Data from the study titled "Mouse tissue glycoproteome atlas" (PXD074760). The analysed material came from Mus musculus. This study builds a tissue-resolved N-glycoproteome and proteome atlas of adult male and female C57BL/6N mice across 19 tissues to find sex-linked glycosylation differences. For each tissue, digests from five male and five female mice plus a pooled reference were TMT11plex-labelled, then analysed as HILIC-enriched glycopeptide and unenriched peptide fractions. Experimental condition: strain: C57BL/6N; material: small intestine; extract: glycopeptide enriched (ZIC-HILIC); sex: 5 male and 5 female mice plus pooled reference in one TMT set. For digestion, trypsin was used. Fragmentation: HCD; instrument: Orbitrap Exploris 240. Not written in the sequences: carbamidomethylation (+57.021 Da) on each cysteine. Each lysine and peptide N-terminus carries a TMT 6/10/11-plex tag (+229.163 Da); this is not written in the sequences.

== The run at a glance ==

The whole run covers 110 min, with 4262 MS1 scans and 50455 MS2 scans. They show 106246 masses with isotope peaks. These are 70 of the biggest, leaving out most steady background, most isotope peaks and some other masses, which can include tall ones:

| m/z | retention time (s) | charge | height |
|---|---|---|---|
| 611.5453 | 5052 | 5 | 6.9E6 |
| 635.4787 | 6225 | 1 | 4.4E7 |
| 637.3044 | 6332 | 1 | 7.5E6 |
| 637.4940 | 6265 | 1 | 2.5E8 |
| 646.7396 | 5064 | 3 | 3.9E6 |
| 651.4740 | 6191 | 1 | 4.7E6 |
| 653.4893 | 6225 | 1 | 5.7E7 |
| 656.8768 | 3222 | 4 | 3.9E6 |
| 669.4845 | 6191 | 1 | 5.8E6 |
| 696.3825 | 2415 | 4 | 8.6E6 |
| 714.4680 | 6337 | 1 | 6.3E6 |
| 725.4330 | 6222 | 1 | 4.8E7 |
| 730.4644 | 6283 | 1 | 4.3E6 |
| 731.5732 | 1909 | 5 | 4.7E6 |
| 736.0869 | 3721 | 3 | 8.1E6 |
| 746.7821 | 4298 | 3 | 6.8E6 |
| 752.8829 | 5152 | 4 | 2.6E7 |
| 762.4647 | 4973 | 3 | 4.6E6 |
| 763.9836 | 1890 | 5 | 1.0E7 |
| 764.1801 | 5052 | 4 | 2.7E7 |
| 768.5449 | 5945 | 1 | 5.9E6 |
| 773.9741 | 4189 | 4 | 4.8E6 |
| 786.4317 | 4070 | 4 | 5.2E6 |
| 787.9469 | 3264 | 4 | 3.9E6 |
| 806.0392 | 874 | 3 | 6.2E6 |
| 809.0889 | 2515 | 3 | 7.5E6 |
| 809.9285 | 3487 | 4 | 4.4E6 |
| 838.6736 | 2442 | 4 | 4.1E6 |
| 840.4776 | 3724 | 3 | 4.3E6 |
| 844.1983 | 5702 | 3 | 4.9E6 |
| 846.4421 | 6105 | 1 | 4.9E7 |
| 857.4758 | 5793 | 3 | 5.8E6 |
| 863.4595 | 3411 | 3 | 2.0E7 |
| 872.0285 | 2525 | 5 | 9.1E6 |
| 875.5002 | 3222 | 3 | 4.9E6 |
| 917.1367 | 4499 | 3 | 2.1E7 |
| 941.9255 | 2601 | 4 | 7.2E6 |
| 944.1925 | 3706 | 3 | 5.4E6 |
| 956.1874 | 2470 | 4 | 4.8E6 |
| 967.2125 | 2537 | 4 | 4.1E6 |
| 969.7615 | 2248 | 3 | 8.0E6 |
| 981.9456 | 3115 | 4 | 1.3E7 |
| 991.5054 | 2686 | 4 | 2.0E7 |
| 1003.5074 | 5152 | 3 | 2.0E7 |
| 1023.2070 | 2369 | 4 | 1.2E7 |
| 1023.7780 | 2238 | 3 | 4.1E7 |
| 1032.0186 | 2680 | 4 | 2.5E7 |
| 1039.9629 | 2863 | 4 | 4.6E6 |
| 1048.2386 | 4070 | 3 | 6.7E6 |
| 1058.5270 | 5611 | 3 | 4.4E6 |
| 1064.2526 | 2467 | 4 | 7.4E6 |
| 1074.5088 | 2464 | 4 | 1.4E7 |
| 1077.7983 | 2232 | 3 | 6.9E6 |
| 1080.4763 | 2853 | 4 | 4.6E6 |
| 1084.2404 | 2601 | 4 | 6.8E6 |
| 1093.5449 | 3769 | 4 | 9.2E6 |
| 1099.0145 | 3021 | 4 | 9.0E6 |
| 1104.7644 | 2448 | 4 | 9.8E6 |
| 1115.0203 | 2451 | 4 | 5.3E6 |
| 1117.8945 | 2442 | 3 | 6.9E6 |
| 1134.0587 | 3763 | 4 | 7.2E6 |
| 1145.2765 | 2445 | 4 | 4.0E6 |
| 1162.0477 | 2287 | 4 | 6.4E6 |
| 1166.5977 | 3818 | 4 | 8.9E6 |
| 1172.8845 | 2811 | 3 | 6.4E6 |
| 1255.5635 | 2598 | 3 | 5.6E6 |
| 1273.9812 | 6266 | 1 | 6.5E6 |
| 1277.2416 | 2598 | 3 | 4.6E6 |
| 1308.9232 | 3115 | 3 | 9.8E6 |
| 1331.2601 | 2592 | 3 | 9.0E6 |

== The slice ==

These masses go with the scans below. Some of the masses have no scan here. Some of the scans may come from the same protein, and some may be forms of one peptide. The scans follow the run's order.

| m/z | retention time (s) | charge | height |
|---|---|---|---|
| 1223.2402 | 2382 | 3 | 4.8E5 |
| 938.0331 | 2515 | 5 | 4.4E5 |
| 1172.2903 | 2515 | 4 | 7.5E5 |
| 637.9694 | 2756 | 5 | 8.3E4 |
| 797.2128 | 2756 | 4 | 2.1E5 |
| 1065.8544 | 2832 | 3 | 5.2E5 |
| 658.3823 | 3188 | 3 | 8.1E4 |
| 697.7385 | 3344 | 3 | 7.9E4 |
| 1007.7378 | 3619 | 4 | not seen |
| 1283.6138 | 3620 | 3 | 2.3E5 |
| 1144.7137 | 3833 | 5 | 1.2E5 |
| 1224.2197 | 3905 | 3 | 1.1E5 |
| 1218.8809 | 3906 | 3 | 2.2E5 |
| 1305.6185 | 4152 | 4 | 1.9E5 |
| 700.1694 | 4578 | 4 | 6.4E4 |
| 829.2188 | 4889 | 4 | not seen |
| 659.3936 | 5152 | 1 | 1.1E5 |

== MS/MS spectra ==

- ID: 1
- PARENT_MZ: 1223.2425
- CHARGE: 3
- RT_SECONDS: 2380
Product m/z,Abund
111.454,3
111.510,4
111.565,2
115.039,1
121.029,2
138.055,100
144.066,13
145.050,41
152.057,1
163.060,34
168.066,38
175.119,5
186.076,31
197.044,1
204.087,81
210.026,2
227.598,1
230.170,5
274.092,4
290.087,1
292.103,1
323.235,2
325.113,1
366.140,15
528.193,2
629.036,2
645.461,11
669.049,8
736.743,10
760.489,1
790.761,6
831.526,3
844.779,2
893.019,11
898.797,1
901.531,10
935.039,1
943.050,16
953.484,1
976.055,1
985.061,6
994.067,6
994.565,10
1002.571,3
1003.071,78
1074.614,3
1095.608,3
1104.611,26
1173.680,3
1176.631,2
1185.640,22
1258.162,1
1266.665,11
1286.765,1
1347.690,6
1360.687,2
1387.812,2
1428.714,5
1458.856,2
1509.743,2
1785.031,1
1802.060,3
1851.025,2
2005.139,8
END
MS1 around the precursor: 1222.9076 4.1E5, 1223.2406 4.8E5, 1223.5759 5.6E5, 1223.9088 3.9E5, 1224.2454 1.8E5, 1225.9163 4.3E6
Annotation: 175.119 -> y1; 645.461 -> y3; 323.235 -> y3(2+); 760.489 -> y4; 831.526 -> y5; 1074.614 -> y7; 1173.680 -> y8; 1286.765 -> y9; 1387.812 -> y10; 1458.856 -> y11; 138.055 -> oxonium HexNAc fragment; 144.066 -> oxonium HexNAc fragment; 168.066 -> oxonium HexNAc-2H2O; 186.076 -> oxonium HexNAc-H2O; 204.087 -> oxonium HexNAc; 366.140 -> oxonium HexHexNAc; 528.193 -> oxonium Hex2HexNAc; 669.049 -> Y1(3+); 736.743 -> Y2(3+); 790.761 -> Y3(3+); 844.779 -> Y4(3+); 898.797 -> Y5(3+); 901.531 -> Y0(2+); 1003.071 -> Y1(2+); 1104.611 -> Y2(2+); 1185.640 -> Y3(2+); 1266.665 -> Y4(2+); 1347.690 -> Y5(2+); 1802.060 -> Y0; 2005.139 -> Y1; 230.170 -> whole tag
Leading candidate: NATLVNEADKLR with an N-glycan of about 1865 Da, composition not settled, taking the precursor as the M+1 isotope peak
Probability correct: 0.90
Not ruled out: n/a

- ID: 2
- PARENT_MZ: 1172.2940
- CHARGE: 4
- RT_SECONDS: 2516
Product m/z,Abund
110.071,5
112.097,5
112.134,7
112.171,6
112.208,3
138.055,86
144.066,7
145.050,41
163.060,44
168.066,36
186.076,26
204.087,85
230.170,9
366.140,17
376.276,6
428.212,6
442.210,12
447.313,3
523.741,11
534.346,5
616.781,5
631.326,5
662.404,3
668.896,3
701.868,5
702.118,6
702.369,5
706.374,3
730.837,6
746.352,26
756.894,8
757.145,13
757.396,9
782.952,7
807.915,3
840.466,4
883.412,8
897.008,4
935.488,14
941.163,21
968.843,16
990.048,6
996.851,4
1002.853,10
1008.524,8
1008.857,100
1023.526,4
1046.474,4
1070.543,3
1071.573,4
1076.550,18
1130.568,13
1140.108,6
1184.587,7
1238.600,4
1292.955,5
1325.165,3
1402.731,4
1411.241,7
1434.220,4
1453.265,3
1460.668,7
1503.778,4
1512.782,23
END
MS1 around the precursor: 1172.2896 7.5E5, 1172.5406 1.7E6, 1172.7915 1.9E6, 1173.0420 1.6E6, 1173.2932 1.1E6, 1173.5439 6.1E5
Annotation: 376.276 -> y1; 447.313 -> y2; 534.346 -> y3; 662.404 -> y4; 631.326 -> b4; 746.352 -> b5; 883.412 -> b6; 442.210 -> b6(2+); 1046.474 -> b7; 523.741 -> b7(2+); 616.781 -> b8(2+); 1460.668 -> b10; 730.837 -> b10(2+); 1023.526 -> b13(2+); 138.055 -> oxonium HexNAc fragment; 144.066 -> oxonium HexNAc fragment; 168.066 -> oxonium HexNAc-2H2O; 186.076 -> oxonium HexNAc-H2O; 204.087 -> oxonium HexNAc; 366.140 -> oxonium HexHexNAc; 756.894 -> Y1(4+); 941.163 -> Y0(3+); 1008.857 -> Y1(3+); 1076.550 -> Y2(3+); 1130.568 -> Y3(3+); 1184.587 -> Y4(3+); 1238.600 -> Y5(3+); 1411.241 -> Y0(2+); 1512.782 -> Y1(2+); 110.071 -> imm(H); 230.170 -> whole tag; 757.145 -> Y1(4+) iso1; 757.396 -> Y1(4+) iso2
Leading candidate: SGQEDHYWLDVEKNQSAK plus an N-glycan near 1865 Da; its composition is open
Probability correct: 0.90
Not ruled out: n/a

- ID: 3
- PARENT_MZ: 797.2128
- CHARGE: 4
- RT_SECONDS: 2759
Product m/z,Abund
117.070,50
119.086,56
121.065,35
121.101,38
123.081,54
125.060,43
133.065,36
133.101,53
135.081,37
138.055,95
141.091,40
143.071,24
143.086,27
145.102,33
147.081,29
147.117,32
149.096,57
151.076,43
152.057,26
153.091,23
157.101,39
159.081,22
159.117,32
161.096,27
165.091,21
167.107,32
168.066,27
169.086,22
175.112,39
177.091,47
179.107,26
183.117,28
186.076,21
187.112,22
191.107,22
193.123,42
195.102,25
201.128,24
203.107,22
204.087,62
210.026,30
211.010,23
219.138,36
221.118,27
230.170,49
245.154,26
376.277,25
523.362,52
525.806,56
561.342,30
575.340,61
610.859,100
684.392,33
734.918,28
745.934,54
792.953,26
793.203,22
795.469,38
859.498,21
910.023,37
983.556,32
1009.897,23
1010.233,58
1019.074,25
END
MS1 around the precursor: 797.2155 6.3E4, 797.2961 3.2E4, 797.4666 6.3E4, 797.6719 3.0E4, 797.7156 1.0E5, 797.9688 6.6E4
Annotation: 376.277 -> y1; 523.362 -> y6(2+); 745.934 -> y10(2+); 795.469 -> y11(2+); 859.498 -> y12(2+); 910.023 -> y13(2+); 983.556 -> y14(2+); 1019.074 -> y15(2+); 525.806 -> b5(2+); 575.340 -> b6(2+); 610.859 -> b7(2+); 684.392 -> b8(2+); 734.918 -> b9(2+); 792.953 -> precursor-NH3(4+); 230.170 -> whole tag; 793.203 -> precursor-NH3(4+) iso1
Leading candidate: KTCTTVAFTQVNSEDKGALAK
Probability correct: 0.90
Not ruled out: n/a

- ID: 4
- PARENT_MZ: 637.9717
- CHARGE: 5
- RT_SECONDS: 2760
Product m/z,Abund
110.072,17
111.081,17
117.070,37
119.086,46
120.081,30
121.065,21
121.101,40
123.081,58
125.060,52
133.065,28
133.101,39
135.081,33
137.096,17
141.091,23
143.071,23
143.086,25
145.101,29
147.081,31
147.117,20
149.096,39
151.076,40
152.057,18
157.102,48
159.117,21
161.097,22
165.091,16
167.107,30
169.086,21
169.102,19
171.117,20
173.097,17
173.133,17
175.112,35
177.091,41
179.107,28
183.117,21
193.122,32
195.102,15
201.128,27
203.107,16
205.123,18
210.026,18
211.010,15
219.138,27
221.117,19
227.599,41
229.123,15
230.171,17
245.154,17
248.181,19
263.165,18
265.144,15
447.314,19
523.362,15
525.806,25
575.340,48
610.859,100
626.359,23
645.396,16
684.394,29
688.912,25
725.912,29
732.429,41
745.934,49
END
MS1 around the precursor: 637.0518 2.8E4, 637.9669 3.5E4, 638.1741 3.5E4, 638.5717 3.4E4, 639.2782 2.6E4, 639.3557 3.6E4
Same neutral mass as scan 3, in a different charge state and at about the same time. The peaks in common include scan 3's b5(2+), b6(2+), b7(2+), b8(2+), y6(2+) and y10(2+).
Annotation: 447.314 -> y2; 523.362 -> y6(2+); 645.396 -> y8(2+); 688.912 -> y9(2+); 745.934 -> y10(2+); 525.806 -> b5(2+); 575.340 -> b6(2+); 610.859 -> b7(2+); 684.394 -> b8(2+); 725.912 -> b9-H2O(2+); 120.081 -> imm(F); 230.171 -> whole tag
Leading candidate: KTCTTVAFTQVNSEDKGALAK
Probability correct: 0.90
Not ruled out: n/a

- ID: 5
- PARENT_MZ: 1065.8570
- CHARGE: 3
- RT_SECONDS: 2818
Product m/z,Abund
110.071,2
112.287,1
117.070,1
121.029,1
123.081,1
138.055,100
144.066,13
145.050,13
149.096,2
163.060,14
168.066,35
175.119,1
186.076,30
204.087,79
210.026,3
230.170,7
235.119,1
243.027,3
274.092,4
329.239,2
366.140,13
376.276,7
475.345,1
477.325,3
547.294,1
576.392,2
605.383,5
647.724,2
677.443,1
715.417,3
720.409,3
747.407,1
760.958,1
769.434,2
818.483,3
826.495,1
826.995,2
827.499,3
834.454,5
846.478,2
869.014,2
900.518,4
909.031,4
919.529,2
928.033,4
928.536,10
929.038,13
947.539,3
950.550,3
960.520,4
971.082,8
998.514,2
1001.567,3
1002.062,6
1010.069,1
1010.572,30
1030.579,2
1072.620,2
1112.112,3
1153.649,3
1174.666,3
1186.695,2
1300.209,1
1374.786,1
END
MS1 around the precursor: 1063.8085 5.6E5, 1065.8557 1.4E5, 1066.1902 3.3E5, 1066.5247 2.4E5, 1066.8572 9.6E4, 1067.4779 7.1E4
Annotation: 376.276 -> y1; 477.325 -> y2; 605.383 -> y3; 720.409 -> y4; 834.454 -> y5; 947.539 -> y6; 1174.666 -> y8; 1374.786 -> y10; 138.055 -> oxonium HexNAc fragment; 144.066 -> oxonium HexNAc fragment; 168.066 -> oxonium HexNAc-2H2O; 186.076 -> oxonium HexNAc-H2O; 204.087 -> oxonium HexNAc; 366.140 -> oxonium HexHexNAc; 909.031 -> Y0(2+); 1010.572 -> Y1(2+); 1112.112 -> Y2(2+); 230.170 -> whole tag
Leading candidate: NVTVNILNDQTK, glycosylated (about 1379 Da of glycan, composition uncertain)
Probability correct: 0.90
Not ruled out: n/a

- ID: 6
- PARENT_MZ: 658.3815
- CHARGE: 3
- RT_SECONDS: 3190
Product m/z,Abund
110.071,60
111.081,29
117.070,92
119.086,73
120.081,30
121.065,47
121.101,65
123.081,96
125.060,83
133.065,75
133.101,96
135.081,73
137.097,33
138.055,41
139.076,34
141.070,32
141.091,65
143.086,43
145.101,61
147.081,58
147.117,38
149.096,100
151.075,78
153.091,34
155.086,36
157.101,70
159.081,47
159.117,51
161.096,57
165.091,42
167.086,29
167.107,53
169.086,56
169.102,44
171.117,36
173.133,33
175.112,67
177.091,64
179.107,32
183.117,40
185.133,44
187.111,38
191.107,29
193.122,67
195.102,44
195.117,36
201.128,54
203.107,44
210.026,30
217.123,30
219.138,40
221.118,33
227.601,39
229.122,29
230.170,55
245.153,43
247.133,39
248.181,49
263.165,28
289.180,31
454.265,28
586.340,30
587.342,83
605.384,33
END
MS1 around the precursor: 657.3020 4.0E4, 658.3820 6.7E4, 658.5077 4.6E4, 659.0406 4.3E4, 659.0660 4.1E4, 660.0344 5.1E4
Annotation: 605.384 -> y4; 454.265 -> b6(2+); 110.071 -> imm(H); 120.081 -> imm(F); 230.170 -> whole tag
Leading candidate: AQIIHDSFNLASAK
Probability correct: 0.60
Not ruled out: n/a

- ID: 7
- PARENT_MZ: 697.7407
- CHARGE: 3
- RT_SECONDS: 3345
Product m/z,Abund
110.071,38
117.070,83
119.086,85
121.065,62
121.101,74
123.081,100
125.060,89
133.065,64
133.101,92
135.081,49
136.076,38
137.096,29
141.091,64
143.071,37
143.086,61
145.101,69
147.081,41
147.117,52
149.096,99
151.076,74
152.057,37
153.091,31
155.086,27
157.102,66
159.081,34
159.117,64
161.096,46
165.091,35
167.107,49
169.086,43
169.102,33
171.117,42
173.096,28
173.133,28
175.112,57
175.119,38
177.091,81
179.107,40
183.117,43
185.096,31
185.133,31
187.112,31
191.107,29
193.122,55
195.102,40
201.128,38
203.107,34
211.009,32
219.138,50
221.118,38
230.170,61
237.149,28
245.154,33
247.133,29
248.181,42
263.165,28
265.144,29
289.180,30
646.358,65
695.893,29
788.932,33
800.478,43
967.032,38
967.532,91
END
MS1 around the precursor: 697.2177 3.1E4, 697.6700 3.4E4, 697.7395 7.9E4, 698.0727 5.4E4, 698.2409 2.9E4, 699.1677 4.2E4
Annotation: 175.119 -> y1; 800.478 -> y6; 646.358 -> b8(2+); 695.893 -> b9(2+); 788.932 -> b10(2+); 230.170 -> whole tag
Leading candidate: SALACSKDVWILNR
Probability correct: 0.90
Not ruled out: n/a

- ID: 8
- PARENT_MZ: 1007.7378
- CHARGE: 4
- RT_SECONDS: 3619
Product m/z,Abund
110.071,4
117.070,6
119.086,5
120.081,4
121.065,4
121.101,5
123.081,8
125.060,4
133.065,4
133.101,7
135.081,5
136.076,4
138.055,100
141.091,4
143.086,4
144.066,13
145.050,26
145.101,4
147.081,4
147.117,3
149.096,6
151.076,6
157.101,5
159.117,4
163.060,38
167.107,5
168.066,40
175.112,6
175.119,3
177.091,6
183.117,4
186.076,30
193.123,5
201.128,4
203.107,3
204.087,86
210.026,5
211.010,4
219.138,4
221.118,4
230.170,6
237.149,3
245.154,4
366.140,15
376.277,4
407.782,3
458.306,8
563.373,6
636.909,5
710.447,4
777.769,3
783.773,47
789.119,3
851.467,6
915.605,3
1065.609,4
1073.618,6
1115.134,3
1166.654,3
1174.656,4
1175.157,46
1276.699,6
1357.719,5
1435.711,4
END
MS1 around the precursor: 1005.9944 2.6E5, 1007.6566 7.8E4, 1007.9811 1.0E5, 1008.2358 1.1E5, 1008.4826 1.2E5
Annotation: 175.119 -> y1; 407.782 -> b3(2+); 915.605 -> b4; 458.306 -> b4(2+); 563.373 -> b6(2+); 636.909 -> b7(2+); 710.447 -> b8(2+); 138.055 -> oxonium HexNAc fragment; 144.066 -> oxonium HexNAc fragment; 168.066 -> oxonium HexNAc-2H2O; 186.076 -> oxonium HexNAc-H2O; 204.087 -> oxonium HexNAc; 366.140 -> oxonium HexHexNAc; 783.773 -> Y1(3+); 851.467 -> Y2(3+); 1073.618 -> Y0(2+); 1175.157 -> Y1(2+); 1276.699 -> Y2(2+); 1357.719 -> Y3(2+); 120.081 -> imm(F); 136.076 -> imm(Y); 230.170 -> whole tag
Leading candidate: KQVTPLFFYFQNR with an N-glycan of about 1882 Da, composition not settled
Probability correct: 0.90
Not ruled out: n/a

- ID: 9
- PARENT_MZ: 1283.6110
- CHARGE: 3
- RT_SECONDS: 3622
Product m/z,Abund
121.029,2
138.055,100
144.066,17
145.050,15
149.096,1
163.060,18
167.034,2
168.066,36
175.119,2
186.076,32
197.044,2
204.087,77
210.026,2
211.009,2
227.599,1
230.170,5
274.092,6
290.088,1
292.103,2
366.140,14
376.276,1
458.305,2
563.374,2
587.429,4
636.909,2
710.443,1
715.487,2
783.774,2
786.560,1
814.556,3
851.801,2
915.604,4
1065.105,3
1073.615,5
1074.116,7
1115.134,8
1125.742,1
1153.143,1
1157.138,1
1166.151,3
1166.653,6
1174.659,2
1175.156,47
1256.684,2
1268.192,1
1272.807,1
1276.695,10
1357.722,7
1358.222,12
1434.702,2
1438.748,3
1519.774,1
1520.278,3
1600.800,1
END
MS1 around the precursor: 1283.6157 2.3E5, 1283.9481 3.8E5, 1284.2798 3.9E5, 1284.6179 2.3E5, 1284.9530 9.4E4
Annotation: 175.119 -> y1; 587.429 -> b1; 715.487 -> b2; 814.556 -> b3; 915.604 -> b4; 458.305 -> b4(2+); 1125.742 -> b6; 563.374 -> b6(2+); 1272.807 -> b7; 636.909 -> b7(2+); 710.443 -> b8(2+); 786.560 -> a3; 138.055 -> oxonium HexNAc fragment; 144.066 -> oxonium HexNAc fragment; 168.066 -> oxonium HexNAc-2H2O; 186.076 -> oxonium HexNAc-H2O; 204.087 -> oxonium HexNAc; 366.140 -> oxonium HexHexNAc; 783.774 -> Y1(3+); 1073.615 -> Y0(2+); 1175.156 -> Y1(2+); 1276.695 -> Y2(2+); 1357.722 -> Y3(2+); 1438.748 -> Y4(2+); 1519.774 -> Y5(2+); 230.170 -> whole tag; 1074.116 -> Y0(2+) iso1; 1358.222 -> Y3(2+) iso1; 1520.278 -> Y5(2+) iso1
Leading candidate: KQVTPLFFYFQNR carrying about 1703 Da of N-glycan of unsettled composition
Probability correct: 0.90
Not ruled out: n/a

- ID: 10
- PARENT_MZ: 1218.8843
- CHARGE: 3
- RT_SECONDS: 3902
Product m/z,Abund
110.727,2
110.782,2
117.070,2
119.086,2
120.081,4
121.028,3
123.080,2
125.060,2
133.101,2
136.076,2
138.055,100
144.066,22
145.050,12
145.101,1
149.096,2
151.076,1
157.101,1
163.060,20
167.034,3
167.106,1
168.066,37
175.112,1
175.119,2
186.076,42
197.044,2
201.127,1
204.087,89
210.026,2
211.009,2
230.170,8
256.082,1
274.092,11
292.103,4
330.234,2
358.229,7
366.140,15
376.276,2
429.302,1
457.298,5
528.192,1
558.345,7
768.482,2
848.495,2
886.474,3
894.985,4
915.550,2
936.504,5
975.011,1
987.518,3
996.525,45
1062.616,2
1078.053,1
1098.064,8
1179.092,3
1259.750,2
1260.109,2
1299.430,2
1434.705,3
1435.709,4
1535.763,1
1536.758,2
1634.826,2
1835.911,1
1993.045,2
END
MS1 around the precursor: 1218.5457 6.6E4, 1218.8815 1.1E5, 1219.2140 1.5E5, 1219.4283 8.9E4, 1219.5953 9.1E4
Annotation: 175.119 -> y1; 358.229 -> b1; 457.298 -> b2; 558.345 -> b3; 768.482 -> b5; 915.550 -> b6; 1062.616 -> b7; 330.234 -> a1; 429.302 -> a2; 138.055 -> oxonium HexNAc fragment; 144.066 -> oxonium HexNAc fragment; 168.066 -> oxonium HexNAc-2H2O; 186.076 -> oxonium HexNAc-H2O; 204.087 -> oxonium HexNAc; 366.140 -> oxonium HexHexNAc; 528.192 -> oxonium Hex2HexNAc; 894.985 -> Y0(2+); 996.525 -> Y1(2+); 1098.064 -> Y2(2+); 1179.092 -> Y3(2+); 1260.109 -> Y4(2+); 120.081 -> imm(F); 136.076 -> imm(Y); 230.170 -> whole tag
Leading candidate: QVTPLFFYFQNR carrying about 1865 Da of N-glycan of unsettled composition, taking the precursor as the M+1 isotope peak
Probability correct: 0.90
Not ruled out: n/a

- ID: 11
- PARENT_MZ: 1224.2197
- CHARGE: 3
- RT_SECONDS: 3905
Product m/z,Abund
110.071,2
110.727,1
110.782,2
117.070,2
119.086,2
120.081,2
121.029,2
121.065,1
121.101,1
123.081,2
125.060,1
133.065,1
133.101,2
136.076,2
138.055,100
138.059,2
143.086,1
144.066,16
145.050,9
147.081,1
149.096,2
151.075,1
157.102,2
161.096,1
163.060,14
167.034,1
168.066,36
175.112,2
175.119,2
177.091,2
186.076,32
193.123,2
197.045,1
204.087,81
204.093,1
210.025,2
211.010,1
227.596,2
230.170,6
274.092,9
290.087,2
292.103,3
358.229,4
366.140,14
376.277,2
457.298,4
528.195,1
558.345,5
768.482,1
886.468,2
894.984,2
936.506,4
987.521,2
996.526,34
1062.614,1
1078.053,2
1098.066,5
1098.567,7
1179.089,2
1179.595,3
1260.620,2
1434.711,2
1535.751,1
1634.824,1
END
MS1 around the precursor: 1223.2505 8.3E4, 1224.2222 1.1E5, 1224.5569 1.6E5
Annotation: 175.119 -> y1; 358.229 -> b1; 457.298 -> b2; 558.345 -> b3; 768.482 -> b5; 1062.614 -> b7; 138.055 -> oxonium HexNAc fragment; 144.066 -> oxonium HexNAc fragment; 168.066 -> oxonium HexNAc-2H2O; 186.076 -> oxonium HexNAc-H2O; 204.087 -> oxonium HexNAc; 274.092 -> oxonium NeuAc-H2O; 292.103 -> oxonium NeuAc; 366.140 -> oxonium HexHexNAc; 528.195 -> oxonium Hex2HexNAc; 894.984 -> Y0(2+); 996.526 -> Y1(2+); 1098.066 -> Y2(2+); 1179.089 -> Y3(2+); 120.081 -> imm(F); 136.076 -> imm(Y); 230.170 -> whole tag; 1098.567 -> Y2(2+) iso1; 1179.595 -> Y3(2+) iso1
Leading candidate: QVTPLFFYFQNR carrying about 1882 Da of N-glycan of unsettled composition
Probability correct: 0.90
Not ruled out: n/a

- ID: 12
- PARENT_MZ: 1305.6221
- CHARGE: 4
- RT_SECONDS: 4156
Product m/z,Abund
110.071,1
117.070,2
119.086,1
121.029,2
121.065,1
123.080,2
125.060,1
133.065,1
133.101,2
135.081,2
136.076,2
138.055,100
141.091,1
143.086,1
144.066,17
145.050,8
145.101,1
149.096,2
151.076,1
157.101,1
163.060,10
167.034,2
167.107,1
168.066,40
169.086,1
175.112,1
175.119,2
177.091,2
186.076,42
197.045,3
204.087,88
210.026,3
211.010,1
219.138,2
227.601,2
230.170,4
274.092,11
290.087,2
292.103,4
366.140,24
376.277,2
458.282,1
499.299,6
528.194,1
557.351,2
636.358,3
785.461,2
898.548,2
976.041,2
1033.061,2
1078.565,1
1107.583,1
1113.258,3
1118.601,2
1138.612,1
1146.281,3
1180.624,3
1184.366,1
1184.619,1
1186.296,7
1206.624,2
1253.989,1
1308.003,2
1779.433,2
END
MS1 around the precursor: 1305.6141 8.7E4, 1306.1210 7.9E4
Annotation: 175.119 -> y1; 499.299 -> y4; 636.358 -> y5; 458.282 -> b2; 557.351 -> b3; 785.461 -> b5; 898.548 -> b6; 976.041 -> b12(2+); 1033.061 -> b13(2+); 1138.612 -> b15(2+); 138.055 -> oxonium HexNAc fragment; 144.066 -> oxonium HexNAc fragment; 168.066 -> oxonium HexNAc-2H2O; 186.076 -> oxonium HexNAc-H2O; 204.087 -> oxonium HexNAc; 366.140 -> oxonium HexHexNAc; 528.194 -> oxonium Hex2HexNAc; 1118.601 -> Y0(3+); 1186.296 -> Y1(3+); 1253.989 -> Y2(3+); 1308.003 -> Y3(3+); 110.071 -> imm(H); 136.076 -> imm(Y); 230.170 -> whole tag
Leading candidate: DLVVELYSQWMKNPNNNTIHPNLR, glycosylated (about 1865 Da of glycan, composition uncertain), taking the precursor as the M+1 isotope peak
Probability correct: 0.90
Not ruled out: n/a

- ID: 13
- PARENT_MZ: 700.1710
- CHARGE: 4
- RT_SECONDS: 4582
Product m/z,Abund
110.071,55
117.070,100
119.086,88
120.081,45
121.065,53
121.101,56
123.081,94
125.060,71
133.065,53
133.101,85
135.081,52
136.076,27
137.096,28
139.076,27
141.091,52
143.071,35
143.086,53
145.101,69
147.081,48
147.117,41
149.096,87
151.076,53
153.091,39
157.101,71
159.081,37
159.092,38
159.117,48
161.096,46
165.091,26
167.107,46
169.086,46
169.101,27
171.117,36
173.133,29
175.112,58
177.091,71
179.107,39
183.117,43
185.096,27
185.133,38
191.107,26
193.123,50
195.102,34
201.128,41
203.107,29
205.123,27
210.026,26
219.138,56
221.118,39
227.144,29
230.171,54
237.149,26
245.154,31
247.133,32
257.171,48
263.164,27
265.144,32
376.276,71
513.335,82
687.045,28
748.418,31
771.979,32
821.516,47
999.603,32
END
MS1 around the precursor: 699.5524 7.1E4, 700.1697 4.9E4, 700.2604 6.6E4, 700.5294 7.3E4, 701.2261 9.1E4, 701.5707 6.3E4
Annotation: 376.276 -> y1; 513.335 -> y2; 257.171 -> y2(2+); 771.979 -> b10(2+); 821.516 -> b11(2+); 999.603 -> b14(2+); 110.071 -> imm(H); 159.092 -> imm(W); 230.171 -> whole tag
Leading candidate: LIEILSEKTGVIQDTWHK
Probability correct: 0.90
Not ruled out: n/a

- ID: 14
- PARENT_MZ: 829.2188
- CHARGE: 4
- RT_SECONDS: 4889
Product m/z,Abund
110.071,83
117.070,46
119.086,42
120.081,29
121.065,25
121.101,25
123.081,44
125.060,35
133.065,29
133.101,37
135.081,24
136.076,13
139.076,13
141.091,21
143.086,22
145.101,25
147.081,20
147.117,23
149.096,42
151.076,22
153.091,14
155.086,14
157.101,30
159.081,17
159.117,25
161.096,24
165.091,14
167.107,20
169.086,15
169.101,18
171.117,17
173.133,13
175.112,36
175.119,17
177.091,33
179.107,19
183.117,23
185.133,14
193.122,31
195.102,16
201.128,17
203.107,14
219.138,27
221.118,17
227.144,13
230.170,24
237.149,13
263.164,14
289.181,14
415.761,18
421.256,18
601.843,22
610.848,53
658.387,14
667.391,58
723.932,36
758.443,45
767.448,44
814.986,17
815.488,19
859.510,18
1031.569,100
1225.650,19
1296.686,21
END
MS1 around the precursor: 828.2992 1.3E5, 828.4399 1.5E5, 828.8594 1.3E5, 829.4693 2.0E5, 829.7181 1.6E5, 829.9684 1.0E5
Annotation: 175.119 -> y1; 421.256 -> y3; 1031.569 -> y8; 1225.650 -> y10; 1296.686 -> y11; 415.761 -> b3(2+); 610.848 -> b7(2+); 667.391 -> b8(2+); 723.932 -> b9(2+); 767.448 -> b10(2+); 859.510 -> b12(2+); 601.843 -> b7-H2O(2+); 658.387 -> b8-H2O(2+); 758.443 -> b10-H2O(2+); 814.986 -> b11-H2O(2+); 110.071 -> imm(H); 120.081 -> imm(F); 230.170 -> whole tag; 815.488 -> b11-H2O(2+) iso1
Leading candidate: KQDTTSTIISIASNVAGHPLVWDFVR
Probability correct: 0.90
Not ruled out: n/a

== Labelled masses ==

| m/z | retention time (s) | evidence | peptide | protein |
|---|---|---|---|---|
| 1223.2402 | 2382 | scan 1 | NATLVNEADKLR plus an N-glycan near 1865 Da; its composition is open, taking the precursor as the M+1 isotope peak | Anpep |
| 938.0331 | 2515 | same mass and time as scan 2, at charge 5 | SGQEDHYWLDVEKNQSAK carrying about 1865 Da of N-glycan of unsettled composition | Anpep |
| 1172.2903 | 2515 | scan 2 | SGQEDHYWLDVEKNQSAK with an N-glycan of about 1865 Da, composition not settled | Anpep |
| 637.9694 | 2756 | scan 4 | KTCTTVAFTQVNSEDKGALAK | Rpl7a |
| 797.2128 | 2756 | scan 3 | KTCTTVAFTQVNSEDKGALAK | Rpl7a |
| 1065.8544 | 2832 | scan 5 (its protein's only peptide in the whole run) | NVTVNILNDQTK, glycosylated (about 1379 Da of glycan, composition uncertain) | Sgcd (rests on one peptide) |
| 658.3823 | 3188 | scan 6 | AQIIHDSFNLASAK (uncertain) | Anpep, if the peptide is right |
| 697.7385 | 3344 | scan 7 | SALACSKDVWILNR | Anpep |
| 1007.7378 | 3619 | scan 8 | KQVTPLFFYFQNR with an N-glycan of about 1882 Da, composition not settled | Anpep |
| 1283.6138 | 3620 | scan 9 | KQVTPLFFYFQNR plus an N-glycan near 1703 Da; its composition is open | Anpep |
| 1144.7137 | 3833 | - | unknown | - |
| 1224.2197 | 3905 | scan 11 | QVTPLFFYFQNR with an N-glycan of about 1882 Da, composition not settled | Anpep |
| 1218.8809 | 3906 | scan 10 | QVTPLFFYFQNR plus an N-glycan near 1865 Da; its composition is open, taking the precursor as the M+1 isotope peak | Anpep |
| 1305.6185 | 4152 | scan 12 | DLVVELYSQWMKNPNNNTIHPNLR plus an N-glycan near 1865 Da; its composition is open, taking the precursor as the M+1 isotope peak | Anpep |
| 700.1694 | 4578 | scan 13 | LIEILSEKTGVIQDTWHK | Rrbp1 |
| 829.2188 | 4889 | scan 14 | KQDTTSTIISIASNVAGHPLVWDFVR | Anpep |
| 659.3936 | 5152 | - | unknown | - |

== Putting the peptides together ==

- Scans 1, 2, 7, 8, 9, 10, 11, 12 and 14: 7 peptides of Aminopeptidase N (Anpep, P97449). These scans cover residues 593-610, 723-735, 769-792, 817-842 and 855-880 of its 966 residues. Scan 6 may belong here too.